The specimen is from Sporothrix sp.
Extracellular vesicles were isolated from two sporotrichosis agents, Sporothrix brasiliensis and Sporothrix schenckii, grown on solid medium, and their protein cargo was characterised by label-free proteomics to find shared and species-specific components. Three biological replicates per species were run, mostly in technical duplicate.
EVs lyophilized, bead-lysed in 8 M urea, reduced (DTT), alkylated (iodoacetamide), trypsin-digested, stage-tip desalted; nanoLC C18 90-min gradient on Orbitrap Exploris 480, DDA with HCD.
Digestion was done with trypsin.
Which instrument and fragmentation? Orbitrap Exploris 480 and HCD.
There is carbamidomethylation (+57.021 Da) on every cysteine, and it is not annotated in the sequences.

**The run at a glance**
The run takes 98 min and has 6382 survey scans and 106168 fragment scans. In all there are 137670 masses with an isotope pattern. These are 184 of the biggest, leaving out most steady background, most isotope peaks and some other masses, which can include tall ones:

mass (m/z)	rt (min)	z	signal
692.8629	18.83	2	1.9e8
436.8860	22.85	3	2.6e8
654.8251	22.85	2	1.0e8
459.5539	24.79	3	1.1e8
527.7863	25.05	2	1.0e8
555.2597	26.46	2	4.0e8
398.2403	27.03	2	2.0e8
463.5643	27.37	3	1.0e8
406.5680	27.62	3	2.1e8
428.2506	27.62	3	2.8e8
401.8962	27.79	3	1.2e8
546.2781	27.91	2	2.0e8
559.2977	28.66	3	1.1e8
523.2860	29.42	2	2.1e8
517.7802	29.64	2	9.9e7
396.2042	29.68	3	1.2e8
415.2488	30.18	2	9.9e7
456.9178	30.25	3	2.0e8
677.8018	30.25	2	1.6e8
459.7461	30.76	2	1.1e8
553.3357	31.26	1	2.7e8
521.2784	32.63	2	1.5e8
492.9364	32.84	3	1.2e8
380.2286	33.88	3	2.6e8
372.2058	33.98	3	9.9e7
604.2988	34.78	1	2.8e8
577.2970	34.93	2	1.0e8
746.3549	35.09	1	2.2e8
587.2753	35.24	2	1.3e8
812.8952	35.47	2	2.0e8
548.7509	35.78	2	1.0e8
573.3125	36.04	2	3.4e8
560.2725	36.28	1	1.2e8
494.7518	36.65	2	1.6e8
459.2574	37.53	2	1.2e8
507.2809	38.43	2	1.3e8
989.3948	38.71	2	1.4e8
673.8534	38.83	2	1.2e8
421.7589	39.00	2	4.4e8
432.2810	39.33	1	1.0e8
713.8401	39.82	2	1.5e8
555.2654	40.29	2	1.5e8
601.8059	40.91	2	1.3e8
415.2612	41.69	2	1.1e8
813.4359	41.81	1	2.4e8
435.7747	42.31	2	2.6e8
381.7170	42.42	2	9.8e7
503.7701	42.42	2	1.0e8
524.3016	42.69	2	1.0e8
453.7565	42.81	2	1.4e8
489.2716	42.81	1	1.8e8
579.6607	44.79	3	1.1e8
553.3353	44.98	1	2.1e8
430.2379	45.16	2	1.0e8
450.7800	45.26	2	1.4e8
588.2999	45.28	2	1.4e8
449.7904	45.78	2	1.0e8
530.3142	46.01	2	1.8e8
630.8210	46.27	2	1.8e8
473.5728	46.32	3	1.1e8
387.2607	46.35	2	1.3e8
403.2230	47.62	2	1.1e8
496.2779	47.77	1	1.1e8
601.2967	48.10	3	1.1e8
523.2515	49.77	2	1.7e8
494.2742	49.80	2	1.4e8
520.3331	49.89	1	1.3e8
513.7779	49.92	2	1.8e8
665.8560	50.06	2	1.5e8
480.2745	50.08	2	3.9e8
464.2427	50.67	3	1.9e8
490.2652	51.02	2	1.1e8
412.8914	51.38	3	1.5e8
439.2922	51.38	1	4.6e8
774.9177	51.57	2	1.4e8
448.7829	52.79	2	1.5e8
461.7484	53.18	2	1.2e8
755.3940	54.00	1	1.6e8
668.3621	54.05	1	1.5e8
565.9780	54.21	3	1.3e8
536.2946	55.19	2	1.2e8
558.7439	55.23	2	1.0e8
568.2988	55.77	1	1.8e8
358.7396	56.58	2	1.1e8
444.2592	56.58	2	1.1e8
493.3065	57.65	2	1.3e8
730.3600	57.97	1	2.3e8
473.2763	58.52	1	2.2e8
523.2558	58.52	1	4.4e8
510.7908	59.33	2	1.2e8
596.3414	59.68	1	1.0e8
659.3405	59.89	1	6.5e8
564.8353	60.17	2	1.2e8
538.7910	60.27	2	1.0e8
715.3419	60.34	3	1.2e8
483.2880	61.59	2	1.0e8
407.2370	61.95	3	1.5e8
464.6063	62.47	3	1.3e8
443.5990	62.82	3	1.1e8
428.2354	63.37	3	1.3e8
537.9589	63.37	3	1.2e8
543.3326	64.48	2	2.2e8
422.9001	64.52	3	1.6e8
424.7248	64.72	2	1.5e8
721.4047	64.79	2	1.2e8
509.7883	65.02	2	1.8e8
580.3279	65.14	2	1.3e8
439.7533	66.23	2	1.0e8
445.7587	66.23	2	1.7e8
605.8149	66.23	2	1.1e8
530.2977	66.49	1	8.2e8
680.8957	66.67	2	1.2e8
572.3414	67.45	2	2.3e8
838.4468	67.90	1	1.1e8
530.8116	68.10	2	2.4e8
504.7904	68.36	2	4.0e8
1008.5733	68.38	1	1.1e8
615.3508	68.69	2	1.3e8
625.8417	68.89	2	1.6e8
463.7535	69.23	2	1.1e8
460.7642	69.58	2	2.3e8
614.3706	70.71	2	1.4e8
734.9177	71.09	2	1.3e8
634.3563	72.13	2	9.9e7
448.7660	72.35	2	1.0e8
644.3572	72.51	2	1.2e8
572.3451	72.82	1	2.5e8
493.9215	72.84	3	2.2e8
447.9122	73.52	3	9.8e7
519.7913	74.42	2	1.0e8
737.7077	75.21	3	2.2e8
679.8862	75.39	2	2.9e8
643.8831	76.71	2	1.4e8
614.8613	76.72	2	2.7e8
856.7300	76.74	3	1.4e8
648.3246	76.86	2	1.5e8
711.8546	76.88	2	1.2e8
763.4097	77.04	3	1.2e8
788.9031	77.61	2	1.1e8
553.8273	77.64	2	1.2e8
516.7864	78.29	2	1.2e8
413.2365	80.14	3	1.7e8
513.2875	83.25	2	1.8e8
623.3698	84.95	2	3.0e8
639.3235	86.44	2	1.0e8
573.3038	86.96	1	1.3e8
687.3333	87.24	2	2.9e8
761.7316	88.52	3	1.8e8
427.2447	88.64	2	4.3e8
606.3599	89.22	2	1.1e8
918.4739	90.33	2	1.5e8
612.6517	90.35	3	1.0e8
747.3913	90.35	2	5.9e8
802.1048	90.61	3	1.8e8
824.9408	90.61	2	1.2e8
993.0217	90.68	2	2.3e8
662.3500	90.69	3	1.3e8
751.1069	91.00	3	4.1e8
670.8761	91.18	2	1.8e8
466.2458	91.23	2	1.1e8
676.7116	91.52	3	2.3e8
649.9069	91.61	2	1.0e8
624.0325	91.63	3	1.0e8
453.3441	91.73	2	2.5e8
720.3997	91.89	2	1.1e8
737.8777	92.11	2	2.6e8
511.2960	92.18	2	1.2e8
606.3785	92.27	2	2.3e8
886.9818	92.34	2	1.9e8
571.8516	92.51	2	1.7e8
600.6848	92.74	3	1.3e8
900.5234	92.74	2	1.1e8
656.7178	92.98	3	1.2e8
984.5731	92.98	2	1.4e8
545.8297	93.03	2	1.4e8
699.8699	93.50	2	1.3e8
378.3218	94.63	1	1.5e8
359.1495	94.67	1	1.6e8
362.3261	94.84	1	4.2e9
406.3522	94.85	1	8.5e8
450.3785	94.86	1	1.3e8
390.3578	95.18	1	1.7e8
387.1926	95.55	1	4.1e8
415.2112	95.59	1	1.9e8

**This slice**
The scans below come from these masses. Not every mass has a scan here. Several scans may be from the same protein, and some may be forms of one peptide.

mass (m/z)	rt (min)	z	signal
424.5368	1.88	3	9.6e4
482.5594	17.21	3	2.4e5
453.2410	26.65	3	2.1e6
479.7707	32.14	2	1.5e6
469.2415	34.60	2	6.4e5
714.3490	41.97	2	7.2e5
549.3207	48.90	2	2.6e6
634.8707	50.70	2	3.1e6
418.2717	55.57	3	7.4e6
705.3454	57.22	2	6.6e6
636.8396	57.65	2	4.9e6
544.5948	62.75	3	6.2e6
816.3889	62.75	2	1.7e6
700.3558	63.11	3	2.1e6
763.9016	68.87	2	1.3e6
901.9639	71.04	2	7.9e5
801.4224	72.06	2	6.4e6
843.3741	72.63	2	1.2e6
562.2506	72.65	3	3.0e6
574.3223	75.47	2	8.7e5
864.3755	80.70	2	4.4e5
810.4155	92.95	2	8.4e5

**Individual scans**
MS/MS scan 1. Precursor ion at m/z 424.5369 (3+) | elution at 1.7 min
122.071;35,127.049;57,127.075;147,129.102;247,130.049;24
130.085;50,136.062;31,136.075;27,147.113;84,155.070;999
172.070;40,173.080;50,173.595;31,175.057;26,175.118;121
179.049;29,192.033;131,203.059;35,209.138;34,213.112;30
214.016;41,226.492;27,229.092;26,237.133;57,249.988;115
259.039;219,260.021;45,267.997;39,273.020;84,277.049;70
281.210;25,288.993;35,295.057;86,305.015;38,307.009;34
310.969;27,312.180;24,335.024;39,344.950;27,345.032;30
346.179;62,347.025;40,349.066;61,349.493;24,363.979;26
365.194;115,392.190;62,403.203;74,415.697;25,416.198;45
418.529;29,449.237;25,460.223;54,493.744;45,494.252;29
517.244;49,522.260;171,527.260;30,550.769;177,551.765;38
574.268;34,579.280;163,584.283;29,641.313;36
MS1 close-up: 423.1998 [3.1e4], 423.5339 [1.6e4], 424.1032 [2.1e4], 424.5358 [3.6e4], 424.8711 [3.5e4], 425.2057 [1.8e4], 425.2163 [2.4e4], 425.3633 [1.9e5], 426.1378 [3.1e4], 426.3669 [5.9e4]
Top candidate: QQRGGGGGGGGGGGGR (90%)
Protein: ATP-dependent RNA helicase (SEPCBS119000_002913, A0ABP0DIR6, Sporothrix epigloea)
Interpreted peaks:
- 173.595: y4 2+
- 175.118: y1
- 346.179: y4
- 403.203: y5
- 418.529: parent-H2O 3+
- 460.223: y6
- 517.244: y7
- 527.260: b5
- 574.268: y8
- 584.283: b6
- 641.313: b7

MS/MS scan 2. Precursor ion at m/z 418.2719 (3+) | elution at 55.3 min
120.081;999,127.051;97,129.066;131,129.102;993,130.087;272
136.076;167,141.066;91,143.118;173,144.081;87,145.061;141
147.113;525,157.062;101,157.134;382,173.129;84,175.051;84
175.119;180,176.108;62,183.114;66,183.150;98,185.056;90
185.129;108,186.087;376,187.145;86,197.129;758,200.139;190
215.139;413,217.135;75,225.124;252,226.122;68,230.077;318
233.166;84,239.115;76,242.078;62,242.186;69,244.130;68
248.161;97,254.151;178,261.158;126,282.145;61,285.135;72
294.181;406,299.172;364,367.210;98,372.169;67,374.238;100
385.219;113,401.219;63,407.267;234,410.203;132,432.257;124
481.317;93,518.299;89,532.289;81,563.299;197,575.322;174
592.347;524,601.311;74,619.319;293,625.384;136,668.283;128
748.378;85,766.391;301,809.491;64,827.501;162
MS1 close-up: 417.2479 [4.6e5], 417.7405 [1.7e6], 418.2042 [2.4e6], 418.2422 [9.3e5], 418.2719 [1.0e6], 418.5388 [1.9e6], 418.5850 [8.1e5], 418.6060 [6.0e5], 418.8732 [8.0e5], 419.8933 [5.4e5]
Top candidate: ALLKPAATLLNK (90%)
Protein: Protein-lysine N-methyltransferase efm5 (EFM5, A0ABP0BQ62, Sporothrix eucalyptigena)
Interpreted peaks:
- 129.102: y1-H2O
- 130.087: y1-NH3
- 147.113: y1
- 157.134: a2
- 185.129: b2
- 244.130: y2-NH3
- 261.158: y2
- 374.238: y3
- 809.491: y8-H2O
- 827.501: y8

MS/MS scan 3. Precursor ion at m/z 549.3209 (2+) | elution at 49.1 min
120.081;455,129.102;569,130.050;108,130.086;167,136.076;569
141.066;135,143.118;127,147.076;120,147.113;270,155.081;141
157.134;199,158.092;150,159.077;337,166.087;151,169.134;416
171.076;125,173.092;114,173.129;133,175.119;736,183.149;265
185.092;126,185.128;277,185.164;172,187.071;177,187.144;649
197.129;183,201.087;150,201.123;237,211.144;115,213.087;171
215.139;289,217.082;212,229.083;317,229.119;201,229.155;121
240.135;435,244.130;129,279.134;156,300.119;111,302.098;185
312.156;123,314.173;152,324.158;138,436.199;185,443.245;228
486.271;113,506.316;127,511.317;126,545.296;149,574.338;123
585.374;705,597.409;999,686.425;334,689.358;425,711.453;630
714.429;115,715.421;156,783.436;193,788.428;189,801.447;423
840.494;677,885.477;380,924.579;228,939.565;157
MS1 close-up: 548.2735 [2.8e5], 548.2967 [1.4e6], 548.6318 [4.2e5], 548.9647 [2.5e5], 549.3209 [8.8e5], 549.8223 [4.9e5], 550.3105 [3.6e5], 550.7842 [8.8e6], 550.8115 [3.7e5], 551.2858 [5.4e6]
Top candidate: GTVENPILVR (99%)
Protein: Cytochrome c oxidase subunit 4 (COX4, A0ABP0D5K6, Sporothrix eucalyptigena)
Interpreted peaks:
- 141.066: b2-H2O
- 158.092: y1-NH3
- 159.077: b2
- 175.119: y1
- 240.135: b3-H2O
- 597.409: y5
- 711.453: y6
- 840.494: y7
- 939.565: y8

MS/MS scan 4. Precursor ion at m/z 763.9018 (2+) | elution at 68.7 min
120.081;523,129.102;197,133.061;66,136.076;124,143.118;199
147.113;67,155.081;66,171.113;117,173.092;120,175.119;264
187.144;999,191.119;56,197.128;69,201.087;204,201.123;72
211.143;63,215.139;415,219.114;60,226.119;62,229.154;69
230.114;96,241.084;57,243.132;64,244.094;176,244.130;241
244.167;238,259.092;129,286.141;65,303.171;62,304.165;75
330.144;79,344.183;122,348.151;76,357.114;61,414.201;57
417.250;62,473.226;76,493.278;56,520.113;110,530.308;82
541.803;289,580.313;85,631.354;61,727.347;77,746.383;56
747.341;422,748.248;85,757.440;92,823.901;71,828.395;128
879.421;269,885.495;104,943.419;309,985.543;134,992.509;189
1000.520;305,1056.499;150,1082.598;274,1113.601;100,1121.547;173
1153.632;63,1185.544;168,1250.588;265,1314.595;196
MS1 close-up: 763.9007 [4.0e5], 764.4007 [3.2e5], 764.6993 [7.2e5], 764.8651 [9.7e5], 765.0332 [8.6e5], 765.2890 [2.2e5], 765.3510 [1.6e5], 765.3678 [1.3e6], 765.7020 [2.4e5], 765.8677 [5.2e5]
Top candidate: GIDQIDQNLNQLR (90%)
Protein: t-SNARE coiled-coil homology domain-containing protein (SEUCBS140593_003842, A0ABP0BIK1, Sporothrix eucalyptigena)
Interpreted peaks:
- 143.118: a2
- 171.113: b2
- 175.119: y1
- 286.141: b3
- 414.201: b4
- 530.308: y4
- 757.440: y6
- 885.495: y7
- 1000.520: y8
- 1113.601: y9
Probably mixed in: TLEEIDTM(ox)YLER, charge 2, m/z 764.86; its peaks: b2 215.139, y2 304.165, b3 344.183, y3 417.250, b4 473.226, y4 580.313, y5 727.347, y6 828.395, y7 943.419, y9 1185.544, y10 1314.595

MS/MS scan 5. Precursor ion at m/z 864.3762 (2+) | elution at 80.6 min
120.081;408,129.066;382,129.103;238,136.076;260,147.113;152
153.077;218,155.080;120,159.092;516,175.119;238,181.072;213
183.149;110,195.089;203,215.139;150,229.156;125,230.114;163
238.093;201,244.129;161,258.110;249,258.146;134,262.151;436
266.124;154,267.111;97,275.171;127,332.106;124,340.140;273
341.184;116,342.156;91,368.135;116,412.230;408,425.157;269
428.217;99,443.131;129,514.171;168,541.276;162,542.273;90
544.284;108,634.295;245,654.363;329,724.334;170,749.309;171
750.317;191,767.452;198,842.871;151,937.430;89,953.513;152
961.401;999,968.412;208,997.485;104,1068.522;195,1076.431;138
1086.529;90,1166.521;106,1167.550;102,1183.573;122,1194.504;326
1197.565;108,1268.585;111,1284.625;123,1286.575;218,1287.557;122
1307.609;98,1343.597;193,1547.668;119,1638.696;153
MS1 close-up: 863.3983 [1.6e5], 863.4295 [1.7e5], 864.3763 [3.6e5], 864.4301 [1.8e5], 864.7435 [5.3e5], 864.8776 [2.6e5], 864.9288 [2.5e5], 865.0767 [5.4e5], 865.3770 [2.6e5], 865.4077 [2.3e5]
Top candidate: (carb)-HGFGPLDPDDAWDSR (90%)
Protein: Acid phosphatase-like protein (SEUCBS140593_000620, A0ABP0ARF3, Sporothrix eucalyptigena)
Interpreted peaks:
- 120.081: imm(F)
- 153.077: a1
- 159.092: imm(W)
- 175.119: y1
- 181.072: b1
- 238.093: b2
- 262.151: y2
- 634.295: y5
- 961.401: y8
- 1076.431: y9
- 1286.575: y11
- 1343.597: y12
- 1547.668: y14

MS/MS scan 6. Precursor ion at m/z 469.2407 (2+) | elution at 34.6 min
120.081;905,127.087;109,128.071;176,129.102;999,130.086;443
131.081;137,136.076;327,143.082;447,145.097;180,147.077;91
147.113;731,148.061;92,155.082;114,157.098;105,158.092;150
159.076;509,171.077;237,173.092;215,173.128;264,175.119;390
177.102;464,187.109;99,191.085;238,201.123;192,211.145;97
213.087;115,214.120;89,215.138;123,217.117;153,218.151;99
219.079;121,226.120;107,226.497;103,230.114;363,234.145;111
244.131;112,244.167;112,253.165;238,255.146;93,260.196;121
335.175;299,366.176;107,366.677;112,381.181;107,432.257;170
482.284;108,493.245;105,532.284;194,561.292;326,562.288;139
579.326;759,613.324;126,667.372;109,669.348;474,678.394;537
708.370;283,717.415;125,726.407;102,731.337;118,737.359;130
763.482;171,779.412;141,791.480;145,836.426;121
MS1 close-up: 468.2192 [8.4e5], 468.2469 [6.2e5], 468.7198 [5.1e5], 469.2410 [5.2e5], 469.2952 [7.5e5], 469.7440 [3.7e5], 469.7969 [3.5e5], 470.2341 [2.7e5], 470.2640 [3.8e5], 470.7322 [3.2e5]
Top candidate: TGAFESGLR (99%)
Protein: Tr-type G domain-containing protein (SEPCBS57363_002680, A0ABP0DHG8, Sporothrix epigloea)
Interpreted peaks:
- 120.081: imm(F)
- 131.081: a2
- 158.092: y1-NH3
- 159.076: b2
- 175.119: y1
- 230.114: b3
- 432.257: y4
- 708.370: y6
- 779.412: y7
- 836.426: y8

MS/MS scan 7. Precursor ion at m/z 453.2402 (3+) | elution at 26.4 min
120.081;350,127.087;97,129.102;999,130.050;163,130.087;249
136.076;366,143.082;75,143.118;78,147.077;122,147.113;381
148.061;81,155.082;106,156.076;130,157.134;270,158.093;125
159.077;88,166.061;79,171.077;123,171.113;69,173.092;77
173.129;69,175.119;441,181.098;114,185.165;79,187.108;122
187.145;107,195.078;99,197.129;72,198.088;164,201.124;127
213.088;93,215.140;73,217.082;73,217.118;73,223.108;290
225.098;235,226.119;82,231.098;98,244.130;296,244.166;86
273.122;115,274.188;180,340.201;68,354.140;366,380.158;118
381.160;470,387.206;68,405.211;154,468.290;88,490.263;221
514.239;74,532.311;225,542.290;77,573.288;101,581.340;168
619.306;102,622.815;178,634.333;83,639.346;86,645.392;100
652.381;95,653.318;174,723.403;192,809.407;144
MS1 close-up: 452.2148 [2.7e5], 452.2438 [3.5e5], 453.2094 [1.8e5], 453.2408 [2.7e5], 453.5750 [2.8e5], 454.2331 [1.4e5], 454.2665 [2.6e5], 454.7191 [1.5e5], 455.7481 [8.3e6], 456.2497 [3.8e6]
Top candidate: IVRPDASESEVR (99%)
Protein: t-SNARE coiled-coil homology domain-containing protein (SEUCBS140593_003842, A0ABP0BIK1, Sporothrix eucalyptigena)
Interpreted peaks:
- 158.093: y1-NH3
- 175.119: y1
- 185.165: a2
- 274.188: y2
- 490.263: y4
- 573.288: y10 2+
- 581.340: b5
- 619.306: y5
- 622.815: y11 2+
- 652.381: b6

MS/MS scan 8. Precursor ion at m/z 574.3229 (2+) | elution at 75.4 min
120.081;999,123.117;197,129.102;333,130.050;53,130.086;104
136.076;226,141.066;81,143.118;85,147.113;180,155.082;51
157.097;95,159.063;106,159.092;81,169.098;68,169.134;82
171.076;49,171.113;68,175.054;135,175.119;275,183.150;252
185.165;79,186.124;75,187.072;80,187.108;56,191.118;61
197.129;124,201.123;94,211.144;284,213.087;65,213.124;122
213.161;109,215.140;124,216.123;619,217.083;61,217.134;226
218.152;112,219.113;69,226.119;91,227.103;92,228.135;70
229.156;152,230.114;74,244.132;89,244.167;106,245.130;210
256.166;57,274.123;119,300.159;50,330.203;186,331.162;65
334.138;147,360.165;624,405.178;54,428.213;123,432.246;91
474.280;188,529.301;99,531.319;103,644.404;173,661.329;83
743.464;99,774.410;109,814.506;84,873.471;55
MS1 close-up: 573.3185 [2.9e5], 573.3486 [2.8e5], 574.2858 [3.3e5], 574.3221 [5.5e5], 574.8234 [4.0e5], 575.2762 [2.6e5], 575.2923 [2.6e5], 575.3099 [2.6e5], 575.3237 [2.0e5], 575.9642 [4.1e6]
Top candidate: ADFAVLVVDAK (99%)
Protein: Tr-type G domain-containing protein (SEPCBS57363_002680, A0ABP0DHG8, Sporothrix epigloea)
Interpreted peaks:
- 120.081: imm(F)
- 129.102: y1-H2O
- 130.086: y1-NH3
- 147.113: y1
- 187.072: b2
- 201.123: y2-NH3
- 218.152: y2
- 334.138: b3
- 405.178: b4
- 432.246: y4
- 531.319: y5
- 644.404: y6
- 743.464: y7
- 814.506: y8

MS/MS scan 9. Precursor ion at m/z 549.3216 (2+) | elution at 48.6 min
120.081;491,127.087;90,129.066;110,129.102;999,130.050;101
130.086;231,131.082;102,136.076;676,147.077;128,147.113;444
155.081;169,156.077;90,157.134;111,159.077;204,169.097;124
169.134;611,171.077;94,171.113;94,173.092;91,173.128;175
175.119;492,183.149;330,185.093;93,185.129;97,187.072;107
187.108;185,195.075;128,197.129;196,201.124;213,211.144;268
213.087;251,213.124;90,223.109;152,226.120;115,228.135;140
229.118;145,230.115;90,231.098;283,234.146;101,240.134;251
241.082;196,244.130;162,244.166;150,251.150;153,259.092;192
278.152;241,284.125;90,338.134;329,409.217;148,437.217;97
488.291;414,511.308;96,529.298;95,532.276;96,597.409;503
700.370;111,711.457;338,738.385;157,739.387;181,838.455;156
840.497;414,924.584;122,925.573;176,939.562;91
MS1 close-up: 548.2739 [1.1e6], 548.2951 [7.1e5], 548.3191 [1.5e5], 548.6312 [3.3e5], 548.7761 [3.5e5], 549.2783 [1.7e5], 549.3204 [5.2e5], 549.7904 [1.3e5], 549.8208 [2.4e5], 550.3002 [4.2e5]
The same precursor as scan 3. The peaks in common include that scan's b2, y1, y5, y6, y7 and y8.
Top candidate: GTVENPILVR (99%)
Protein: Cytochrome c oxidase subunit 4 (COX4, A0ABP0D5K6, Sporothrix eucalyptigena)
Interpreted peaks:
- 131.082: a2
- 159.077: b2
- 175.119: y1
- 240.134: b3-H2O
- 597.409: y5
- 711.457: y6
- 840.497: y7
- 939.562: y8

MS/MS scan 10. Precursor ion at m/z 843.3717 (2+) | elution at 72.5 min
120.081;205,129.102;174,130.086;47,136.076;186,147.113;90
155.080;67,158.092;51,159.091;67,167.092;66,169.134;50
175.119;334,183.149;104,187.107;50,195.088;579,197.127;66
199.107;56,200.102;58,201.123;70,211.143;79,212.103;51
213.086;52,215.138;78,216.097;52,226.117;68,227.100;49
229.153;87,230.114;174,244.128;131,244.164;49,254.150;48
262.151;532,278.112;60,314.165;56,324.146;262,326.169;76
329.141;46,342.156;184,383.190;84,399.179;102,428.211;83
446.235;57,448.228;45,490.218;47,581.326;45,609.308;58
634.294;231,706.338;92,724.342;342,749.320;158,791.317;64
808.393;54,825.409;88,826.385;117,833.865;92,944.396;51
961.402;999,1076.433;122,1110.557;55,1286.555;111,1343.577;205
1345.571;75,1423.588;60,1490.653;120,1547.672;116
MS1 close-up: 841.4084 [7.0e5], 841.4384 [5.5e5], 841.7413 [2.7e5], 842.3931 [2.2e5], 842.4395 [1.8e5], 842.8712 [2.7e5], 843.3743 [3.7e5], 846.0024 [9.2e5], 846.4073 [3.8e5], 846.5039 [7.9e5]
Top candidate: HGFGPLDPDDAWDSR at M+1 (99%)
Protein: Acid phosphatase-like protein (SEUCBS140593_000620, A0ABP0ARF3, Sporothrix eucalyptigena)
Interpreted peaks:
- 120.081: imm(F)
- 155.080: int. GP
- 158.092: y1-NH3
- 159.091: imm(W)
- 167.092: a2
- 175.119: y1
- 183.149: int. PL-CO
- 195.088: b2
- 211.143: int. PL
- 213.086: int. DP
- 262.151: y2
- 314.165: a3
- 324.146: b3-H2O
- 326.169: int. PLD
- 342.156: b3
- 383.190: int. GPLD
- 399.179: b4
- 609.308: b6
- 634.294: y5
- 706.338: b7-H2O
- 724.342: b7
- 749.320: y6
- 833.865: parent-H2O 2+
- 961.402: y8
- 1076.433: y9
- 1286.555: y11
- 1343.577: y12
- 1423.588: b13
- 1490.653: y13
- 1547.672: y14

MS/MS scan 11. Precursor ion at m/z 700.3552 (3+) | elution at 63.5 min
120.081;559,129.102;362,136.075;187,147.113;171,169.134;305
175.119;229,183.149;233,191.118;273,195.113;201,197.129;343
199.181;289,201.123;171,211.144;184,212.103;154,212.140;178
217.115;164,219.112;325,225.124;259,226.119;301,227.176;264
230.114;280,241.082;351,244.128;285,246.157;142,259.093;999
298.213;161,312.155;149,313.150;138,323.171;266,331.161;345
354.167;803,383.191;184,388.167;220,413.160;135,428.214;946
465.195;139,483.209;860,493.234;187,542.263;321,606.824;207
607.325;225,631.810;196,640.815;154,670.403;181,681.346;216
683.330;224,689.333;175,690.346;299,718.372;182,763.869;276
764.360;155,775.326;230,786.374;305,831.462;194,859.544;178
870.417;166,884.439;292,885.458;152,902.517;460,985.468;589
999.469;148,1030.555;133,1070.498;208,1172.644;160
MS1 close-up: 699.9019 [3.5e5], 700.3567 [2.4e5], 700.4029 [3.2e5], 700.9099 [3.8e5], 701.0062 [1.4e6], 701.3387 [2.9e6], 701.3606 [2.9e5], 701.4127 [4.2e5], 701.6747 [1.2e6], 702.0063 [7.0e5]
Top candidate: unidentified

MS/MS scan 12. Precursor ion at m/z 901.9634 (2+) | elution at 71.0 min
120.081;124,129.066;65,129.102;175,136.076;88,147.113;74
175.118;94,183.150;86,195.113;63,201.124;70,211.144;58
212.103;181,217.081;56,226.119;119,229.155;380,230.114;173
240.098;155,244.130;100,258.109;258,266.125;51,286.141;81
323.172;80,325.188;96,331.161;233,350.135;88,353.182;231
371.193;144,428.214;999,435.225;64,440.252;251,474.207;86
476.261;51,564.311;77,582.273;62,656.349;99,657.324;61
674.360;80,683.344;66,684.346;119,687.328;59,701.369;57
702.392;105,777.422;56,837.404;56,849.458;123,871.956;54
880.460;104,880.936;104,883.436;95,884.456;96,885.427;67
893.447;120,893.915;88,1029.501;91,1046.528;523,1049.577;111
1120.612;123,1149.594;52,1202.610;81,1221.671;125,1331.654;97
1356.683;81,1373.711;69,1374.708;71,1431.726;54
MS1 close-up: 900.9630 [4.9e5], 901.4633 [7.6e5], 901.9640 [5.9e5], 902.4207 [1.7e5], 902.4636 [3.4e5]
Top candidate: (carb)-SSLGGHTATVFGATGALGR (35%)
Protein: Protein-lysine N-methyltransferase efm5 (EFM5, A0ABP0BQ62, Sporothrix eucalyptigena), if the peptide is right
Interpreted peaks:
- 120.081: imm(F)
- 175.118: y1
- 331.161: b3
- 702.392: y8
- 849.458: y9
- 893.447: parent-NH3 2+
- 1049.577: y11
- 1120.612: y12
- 1221.671: y13

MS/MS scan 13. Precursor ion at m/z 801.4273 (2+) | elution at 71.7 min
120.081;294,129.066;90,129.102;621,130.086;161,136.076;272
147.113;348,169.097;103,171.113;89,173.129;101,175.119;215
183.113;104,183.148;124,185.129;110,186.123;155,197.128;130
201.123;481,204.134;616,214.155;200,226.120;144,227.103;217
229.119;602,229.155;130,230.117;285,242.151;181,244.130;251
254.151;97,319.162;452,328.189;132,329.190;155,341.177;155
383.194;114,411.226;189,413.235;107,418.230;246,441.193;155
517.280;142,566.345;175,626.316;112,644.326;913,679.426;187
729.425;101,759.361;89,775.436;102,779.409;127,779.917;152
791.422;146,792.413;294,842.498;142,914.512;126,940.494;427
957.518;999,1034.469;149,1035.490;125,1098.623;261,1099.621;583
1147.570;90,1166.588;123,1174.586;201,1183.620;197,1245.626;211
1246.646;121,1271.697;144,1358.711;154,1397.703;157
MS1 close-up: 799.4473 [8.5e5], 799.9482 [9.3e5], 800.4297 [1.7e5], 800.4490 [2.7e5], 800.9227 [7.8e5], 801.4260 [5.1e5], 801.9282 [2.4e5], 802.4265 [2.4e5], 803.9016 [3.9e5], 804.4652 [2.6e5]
Top candidate: EILAGCDILVSTPGR at M+1 (90%)
Protein: ATP-dependent RNA helicase (SEPCBS119000_002913, A0ABP0DIR6, Sporothrix epigloea)
Interpreted peaks:
- 175.119: y1
- 242.151: int. LAG
- 329.190: y3
- 729.425: y7
- 792.413: parent-NH3 2+
- 1174.586: y11
- 1245.626: y12
- 1358.711: y13

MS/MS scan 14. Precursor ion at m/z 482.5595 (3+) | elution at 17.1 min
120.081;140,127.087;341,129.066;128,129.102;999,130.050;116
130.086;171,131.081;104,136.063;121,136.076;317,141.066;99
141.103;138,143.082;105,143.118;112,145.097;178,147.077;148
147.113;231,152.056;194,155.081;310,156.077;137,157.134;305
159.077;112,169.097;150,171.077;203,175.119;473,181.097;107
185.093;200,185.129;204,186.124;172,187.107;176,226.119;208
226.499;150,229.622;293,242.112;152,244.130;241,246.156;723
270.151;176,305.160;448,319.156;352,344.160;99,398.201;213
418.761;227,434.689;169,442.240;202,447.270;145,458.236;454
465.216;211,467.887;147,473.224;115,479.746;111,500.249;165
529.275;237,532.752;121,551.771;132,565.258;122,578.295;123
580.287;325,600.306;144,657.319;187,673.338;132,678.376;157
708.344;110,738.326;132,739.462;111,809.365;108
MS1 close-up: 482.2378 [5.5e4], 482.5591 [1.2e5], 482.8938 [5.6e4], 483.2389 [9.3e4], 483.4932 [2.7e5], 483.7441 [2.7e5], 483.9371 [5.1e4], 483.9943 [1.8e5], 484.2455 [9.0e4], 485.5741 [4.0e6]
Top candidate: IRDDHACITCGK (99%)
Protein: Pre-60S factor rei1 (REI1, A0ABP0APM2, Sporothrix eucalyptigena)
Interpreted peaks:
- 127.087: b2-NH3 2+
- 129.102: y1-H2O
- 130.086: y1-NH3
- 147.113: y1
- 186.124: y2-H2O
- 187.107: y2-NH3
- 242.112: b4-NH3 2+
- 319.156: b5 2+
- 434.689: b7 2+
- 465.216: y4
- 500.249: b4
- 532.752: b9-H2O 2+
- 578.295: y5
- 708.344: b6
- 738.326: y6
- 809.365: y7

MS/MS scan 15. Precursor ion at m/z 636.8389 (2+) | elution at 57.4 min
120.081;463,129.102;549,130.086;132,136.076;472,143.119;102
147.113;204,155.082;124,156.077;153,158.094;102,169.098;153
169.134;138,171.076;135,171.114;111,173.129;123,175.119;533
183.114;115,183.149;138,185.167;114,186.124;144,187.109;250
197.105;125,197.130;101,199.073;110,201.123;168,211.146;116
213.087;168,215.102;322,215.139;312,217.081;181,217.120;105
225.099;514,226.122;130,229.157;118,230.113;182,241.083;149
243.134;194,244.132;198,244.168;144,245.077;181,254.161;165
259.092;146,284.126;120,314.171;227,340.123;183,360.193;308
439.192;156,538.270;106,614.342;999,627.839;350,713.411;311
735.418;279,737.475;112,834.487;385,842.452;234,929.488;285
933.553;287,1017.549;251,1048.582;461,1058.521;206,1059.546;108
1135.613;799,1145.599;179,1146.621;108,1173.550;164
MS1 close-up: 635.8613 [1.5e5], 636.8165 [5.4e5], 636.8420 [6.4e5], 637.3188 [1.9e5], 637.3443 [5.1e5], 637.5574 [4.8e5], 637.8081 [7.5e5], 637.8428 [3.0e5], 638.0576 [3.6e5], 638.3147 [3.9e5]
Top candidate: unassigned

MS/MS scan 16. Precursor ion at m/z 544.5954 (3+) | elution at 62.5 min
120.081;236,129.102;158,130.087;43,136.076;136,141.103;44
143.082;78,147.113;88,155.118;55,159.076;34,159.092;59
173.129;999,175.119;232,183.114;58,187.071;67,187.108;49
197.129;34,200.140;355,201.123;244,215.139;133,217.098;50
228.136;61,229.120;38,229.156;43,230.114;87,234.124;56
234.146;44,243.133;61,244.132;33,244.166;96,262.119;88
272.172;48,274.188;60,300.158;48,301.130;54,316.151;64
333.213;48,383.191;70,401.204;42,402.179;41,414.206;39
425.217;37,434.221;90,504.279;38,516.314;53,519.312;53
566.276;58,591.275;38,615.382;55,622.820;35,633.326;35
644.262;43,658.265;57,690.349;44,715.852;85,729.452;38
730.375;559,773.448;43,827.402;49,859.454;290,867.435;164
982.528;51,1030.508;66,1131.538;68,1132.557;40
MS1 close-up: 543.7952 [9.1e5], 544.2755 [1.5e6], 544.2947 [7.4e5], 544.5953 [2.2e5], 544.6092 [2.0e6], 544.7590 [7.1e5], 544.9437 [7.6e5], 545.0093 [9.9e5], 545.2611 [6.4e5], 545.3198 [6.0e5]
Top candidate: NFSLEDVHVEGTER (90%)
Protein: Protein-lysine N-methyltransferase efm5 (EFM5, A0ABP0BQ62, Sporothrix eucalyptigena)
Interpreted peaks:
- 120.081: imm(F)
- 175.119: y1
- 234.124: a2
- 262.119: b2
- 414.206: y7 2+
- 591.275: b5
- 690.349: y6
- 827.402: y7

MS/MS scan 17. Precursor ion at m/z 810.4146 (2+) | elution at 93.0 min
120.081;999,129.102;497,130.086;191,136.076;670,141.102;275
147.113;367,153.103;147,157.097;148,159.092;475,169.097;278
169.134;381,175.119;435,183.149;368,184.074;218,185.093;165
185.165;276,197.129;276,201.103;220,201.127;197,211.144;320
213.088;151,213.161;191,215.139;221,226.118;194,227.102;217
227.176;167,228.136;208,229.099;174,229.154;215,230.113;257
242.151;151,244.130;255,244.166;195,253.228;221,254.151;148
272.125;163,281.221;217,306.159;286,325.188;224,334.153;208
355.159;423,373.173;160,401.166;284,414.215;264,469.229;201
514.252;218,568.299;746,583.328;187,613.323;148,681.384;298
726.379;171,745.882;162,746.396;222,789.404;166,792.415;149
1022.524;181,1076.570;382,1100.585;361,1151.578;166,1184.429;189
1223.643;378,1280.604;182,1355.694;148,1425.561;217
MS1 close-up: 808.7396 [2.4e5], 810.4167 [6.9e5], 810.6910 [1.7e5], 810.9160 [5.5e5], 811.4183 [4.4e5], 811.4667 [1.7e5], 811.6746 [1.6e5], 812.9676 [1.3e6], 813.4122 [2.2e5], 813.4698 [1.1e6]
Top candidate: PAPMFGFEDNLLLR (55%)
Protein: Protein-lysine N-methyltransferase efm5 (EFM5, A0ABP0BQ62, Sporothrix eucalyptigena), if the peptide is right
Interpreted peaks:
- 120.081: imm(F)
- 141.102: a2
- 169.097: b2
- 175.119: y1
- 726.379: y12 2+
- 1076.570: y9
- 1223.643: y10

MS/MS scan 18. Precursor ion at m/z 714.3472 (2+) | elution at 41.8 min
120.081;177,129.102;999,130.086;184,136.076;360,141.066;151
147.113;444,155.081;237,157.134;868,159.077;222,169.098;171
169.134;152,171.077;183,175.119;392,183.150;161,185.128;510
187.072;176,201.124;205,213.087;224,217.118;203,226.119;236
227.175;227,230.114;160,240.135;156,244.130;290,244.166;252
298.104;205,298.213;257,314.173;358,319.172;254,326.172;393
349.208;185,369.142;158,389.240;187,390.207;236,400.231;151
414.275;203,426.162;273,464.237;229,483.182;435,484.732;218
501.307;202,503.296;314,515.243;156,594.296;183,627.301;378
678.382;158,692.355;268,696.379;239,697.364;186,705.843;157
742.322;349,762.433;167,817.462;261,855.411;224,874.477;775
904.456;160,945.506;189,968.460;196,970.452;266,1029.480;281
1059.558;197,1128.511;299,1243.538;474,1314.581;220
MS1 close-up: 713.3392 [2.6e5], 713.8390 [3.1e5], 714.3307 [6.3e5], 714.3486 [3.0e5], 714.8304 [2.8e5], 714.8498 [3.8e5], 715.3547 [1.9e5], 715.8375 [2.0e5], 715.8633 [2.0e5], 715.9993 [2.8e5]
Top candidate: unidentified

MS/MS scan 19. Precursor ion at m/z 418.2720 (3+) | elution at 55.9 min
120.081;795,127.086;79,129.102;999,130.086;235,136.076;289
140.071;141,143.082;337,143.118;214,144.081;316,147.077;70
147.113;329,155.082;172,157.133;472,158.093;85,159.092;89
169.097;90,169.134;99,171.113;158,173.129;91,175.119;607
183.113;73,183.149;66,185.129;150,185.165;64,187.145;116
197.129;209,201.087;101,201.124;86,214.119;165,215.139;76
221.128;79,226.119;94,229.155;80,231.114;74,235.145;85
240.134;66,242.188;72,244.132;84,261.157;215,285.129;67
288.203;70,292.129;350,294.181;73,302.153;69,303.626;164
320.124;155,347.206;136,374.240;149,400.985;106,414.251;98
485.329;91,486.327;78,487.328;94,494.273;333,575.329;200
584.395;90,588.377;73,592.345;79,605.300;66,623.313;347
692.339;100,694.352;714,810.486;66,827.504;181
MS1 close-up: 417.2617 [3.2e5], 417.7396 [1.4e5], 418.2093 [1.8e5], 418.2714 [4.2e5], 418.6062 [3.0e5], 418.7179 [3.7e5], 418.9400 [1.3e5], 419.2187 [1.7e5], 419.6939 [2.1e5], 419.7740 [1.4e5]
Same precursor as scan 2. The peaks in common include that scan's b2, y1, y2, y3 and y8.
Top candidate: ALLKPAATLLNK (99%)
Protein: Protein-lysine N-methyltransferase efm5 (EFM5, A0ABP0BQ62, Sporothrix eucalyptigena)
Interpreted peaks:
- 129.102: y1-H2O
- 130.086: y1-NH3
- 147.113: y1
- 157.133: a2
- 185.129: b2
- 244.132: y2-NH3
- 261.157: y2
- 374.240: y3
- 414.251: y8 2+
- 487.328: y4
- 588.377: y5
- 810.486: y8-NH3
- 827.504: y8

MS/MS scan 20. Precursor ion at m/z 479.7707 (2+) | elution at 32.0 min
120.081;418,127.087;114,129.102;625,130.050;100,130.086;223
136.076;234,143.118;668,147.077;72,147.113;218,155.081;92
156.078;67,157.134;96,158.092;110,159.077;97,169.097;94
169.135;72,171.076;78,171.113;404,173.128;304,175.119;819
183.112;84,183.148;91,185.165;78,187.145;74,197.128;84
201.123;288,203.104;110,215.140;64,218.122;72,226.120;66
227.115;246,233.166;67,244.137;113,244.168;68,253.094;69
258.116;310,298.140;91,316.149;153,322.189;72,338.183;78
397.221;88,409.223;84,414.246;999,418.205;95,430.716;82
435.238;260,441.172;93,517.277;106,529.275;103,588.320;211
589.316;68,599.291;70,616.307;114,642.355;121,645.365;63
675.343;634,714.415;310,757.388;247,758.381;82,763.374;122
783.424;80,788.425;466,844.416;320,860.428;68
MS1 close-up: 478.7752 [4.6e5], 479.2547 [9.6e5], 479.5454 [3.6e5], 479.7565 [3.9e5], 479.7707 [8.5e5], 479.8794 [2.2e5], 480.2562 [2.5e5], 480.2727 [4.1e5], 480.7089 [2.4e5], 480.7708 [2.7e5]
Top candidate: AVLSAVQDR (90%)
Protein: t-SNARE coiled-coil homology domain-containing protein (SEUCBS140593_003842, A0ABP0BIK1, Sporothrix eucalyptigena)
Interpreted peaks:
- 143.118: a2
- 158.092: y1-NH3
- 171.113: b2
- 175.119: y1
- 418.205: y3
- 517.277: y4
- 675.343: y6
- 788.425: y7

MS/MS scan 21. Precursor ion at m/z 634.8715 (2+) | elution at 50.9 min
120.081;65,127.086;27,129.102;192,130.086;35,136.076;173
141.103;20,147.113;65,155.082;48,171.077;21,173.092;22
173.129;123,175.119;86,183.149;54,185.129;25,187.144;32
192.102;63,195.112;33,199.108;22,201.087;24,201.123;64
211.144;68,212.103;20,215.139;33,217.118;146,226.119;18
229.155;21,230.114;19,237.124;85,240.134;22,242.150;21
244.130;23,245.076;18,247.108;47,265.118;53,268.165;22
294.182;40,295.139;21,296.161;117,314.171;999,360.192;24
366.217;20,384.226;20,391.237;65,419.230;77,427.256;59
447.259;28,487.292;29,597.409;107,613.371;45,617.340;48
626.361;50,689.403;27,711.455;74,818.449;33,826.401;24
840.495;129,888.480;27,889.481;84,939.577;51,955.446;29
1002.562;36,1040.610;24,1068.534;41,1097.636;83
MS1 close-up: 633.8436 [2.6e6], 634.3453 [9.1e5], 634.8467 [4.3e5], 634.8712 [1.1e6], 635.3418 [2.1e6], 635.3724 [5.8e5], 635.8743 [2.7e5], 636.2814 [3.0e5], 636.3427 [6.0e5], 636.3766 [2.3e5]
Top candidate: (carb)-KGTVENPILVR (30%) or K(carb)GTVENPILVR (5%)
The doubt is over which residue is modified.
Protein: Cytochrome c oxidase subunit 4 (COX4, A0ABP0D5K6, Sporothrix eucalyptigena), if the peptide is right
Interpreted peaks under the best match:
- 175.119: y1
- 212.103: b2-NH3
- 597.409: y5
- 626.361: parent-NH3 2+
- 711.455: y6
- 840.495: y7
- 1040.610: y9
- 1097.636: y10

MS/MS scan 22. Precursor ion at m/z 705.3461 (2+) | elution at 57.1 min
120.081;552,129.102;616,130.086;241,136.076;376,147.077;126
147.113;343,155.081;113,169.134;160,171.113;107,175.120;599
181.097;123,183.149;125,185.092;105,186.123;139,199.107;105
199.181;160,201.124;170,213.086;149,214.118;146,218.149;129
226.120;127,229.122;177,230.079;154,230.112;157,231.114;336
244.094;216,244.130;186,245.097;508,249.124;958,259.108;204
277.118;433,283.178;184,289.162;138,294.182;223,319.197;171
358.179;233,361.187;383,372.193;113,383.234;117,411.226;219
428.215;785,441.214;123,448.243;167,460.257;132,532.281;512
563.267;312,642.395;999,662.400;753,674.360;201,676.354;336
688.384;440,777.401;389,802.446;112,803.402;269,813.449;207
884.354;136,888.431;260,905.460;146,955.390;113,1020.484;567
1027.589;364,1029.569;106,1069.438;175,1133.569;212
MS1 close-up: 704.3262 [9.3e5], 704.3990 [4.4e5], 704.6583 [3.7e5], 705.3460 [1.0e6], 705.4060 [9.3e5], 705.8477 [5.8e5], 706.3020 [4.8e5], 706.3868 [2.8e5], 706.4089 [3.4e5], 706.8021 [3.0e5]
Top candidate: EFIDQTIDETAK (99%)
Protein: a variant or close relative of Protein-lysine N-methyltransferase efm5 (EFM5, A0ABP0BQ62, Sporothrix eucalyptigena)
Interpreted peaks:
- 120.081: imm(F)
- 129.102: y1-H2O
- 130.086: y1-NH3
- 147.113: y1
- 201.124: y2-NH3
- 218.149: y2
- 249.124: a2
- 259.108: b2-H2O
- 277.118: b2
- 319.197: y3
- 372.193: b3-H2O
- 448.243: y4
- 563.267: y5
- 676.354: y6
- 777.401: y7
- 888.431: y8-NH3
- 905.460: y8
- 1020.484: y9
- 1133.569: y10

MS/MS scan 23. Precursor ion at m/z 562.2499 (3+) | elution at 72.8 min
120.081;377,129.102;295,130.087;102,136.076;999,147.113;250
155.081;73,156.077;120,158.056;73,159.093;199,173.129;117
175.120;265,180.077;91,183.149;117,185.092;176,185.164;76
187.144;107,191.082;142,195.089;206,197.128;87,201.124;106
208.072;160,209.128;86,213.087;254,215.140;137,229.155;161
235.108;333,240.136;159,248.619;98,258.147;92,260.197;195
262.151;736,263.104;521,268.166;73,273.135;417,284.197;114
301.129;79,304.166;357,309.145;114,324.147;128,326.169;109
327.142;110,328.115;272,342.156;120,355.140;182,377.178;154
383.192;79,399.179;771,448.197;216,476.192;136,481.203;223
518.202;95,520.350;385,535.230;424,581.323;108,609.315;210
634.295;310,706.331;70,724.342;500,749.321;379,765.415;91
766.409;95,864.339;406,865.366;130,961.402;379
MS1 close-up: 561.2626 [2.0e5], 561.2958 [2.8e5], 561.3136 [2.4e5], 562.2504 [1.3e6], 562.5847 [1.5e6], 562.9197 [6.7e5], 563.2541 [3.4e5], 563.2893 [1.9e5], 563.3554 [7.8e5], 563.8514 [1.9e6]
Relative to scan 5, this peptide measures about 43.01 Da lighter. The peaks in common include scan 5's y1, y2, y5 and y8. Shifted by that mass: scan 5's b2 to 195.089.
Top candidate: HGFGPLDPDDAWDSR (99%)
Protein: Acid phosphatase-like protein (SEUCBS140593_000620, A0ABP0ARF3, Sporothrix eucalyptigena)
Interpreted peaks:
- 120.081: imm(F)
- 159.093: imm(W)
- 175.120: y1
- 195.089: b2
- 248.619: b5 2+
- 262.151: y2
- 268.166: int. GPL
- 324.147: b3-H2O
- 326.169: int. PLD
- 328.115: int. DPD
- 342.156: b3
- 377.178: y3
- 383.192: int. GPLD
- 399.179: b4
- 481.203: y8 2+
- 581.323: a6
- 609.315: b6
- 634.295: y5
- 706.331: b7-H2O
- 724.342: b7
- 749.321: y6
- 961.402: y8

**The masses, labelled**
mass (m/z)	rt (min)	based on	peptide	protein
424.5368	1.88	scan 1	QQRGGGGGGGGGGGGR	ATP-dependent RNA helicase (A0ABP0DIR6)
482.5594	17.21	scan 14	IRDDHACITCGK	REI1
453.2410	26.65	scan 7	IVRPDASESEVR	t-SNARE coiled-coil homology domain-containing protein (A0ABP0BIK1)
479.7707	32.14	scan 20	AVLSAVQDR	t-SNARE coiled-coil homology domain-containing protein (A0ABP0BIK1)
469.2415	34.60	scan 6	TGAFESGLR	Tr-type G domain-containing protein (A0ABP0DHG8)
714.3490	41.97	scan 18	unknown	-
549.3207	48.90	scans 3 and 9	GTVENPILVR	COX4
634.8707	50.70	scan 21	(carb)-KGTVENPILVR (only a guess)	COX4, if the peptide is right
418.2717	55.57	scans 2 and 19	ALLKPAATLLNK	EFM5
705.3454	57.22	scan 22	EFIDQTIDETAK	a variant or close relative of EFM5
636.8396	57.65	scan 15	unknown	-
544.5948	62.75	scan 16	NFSLEDVHVEGTER	EFM5
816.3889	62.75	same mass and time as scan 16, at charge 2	NFSLEDVHVEGTER	EFM5
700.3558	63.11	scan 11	unknown	-
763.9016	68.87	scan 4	GIDQIDQNLNQLR	t-SNARE coiled-coil homology domain-containing protein (A0ABP0BIK1)
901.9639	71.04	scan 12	(carb)-SSLGGHTATVFGATGALGR (only a guess)	EFM5, if the peptide is right
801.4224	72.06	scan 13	EILAGCDILVSTPGR at M+1	ATP-dependent RNA helicase (A0ABP0DIR6)
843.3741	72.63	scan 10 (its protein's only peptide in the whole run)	HGFGPLDPDDAWDSR at M+1	Acid phosphatase-like protein (A0ABP0ARF3) (rests on one peptide)
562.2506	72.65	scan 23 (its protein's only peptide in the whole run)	HGFGPLDPDDAWDSR	Acid phosphatase-like protein (A0ABP0ARF3) (rests on one peptide)
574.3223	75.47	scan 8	ADFAVLVVDAK	Tr-type G domain-containing protein (A0ABP0DHG8)
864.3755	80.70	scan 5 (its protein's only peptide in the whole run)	(carb)-HGFGPLDPDDAWDSR	Acid phosphatase-like protein (A0ABP0ARF3) (rests on one peptide)
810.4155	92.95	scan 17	PAPMFGFEDNLLLR (uncertain)	EFM5, if the peptide is right

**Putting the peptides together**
- Scans 1 and 13: 2 peptides of ATP-dependent RNA helicase (SEPCBS119000_002913, A0ABP0DIR6, Sporothrix epigloea). These scans cover residues 237-251 and 614-629 of its 640 residues.
- Scans 2, 16, 19 and 22: 3 peptides of Protein-lysine N-methyltransferase efm5 (EFM5, A0ABP0BQ62, Sporothrix eucalyptigena) or of its close relatives. Scans 12 and 17 may belong here too.
- Scans 4, 7 and 20: 3 peptides of t-SNARE coiled-coil homology domain-containing protein (SEUCBS140593_003842, A0ABP0BIK1, Sporothrix eucalyptigena). These scans cover residues 97-109, 201-212 and 240-248 of its 398 residues.
- Scans 6 and 8: 2 peptides of Tr-type G domain-containing protein (SEPCBS57363_002680, A0ABP0DHG8, Sporothrix epigloea). These scans cover residues 555-574 of its 860 residues.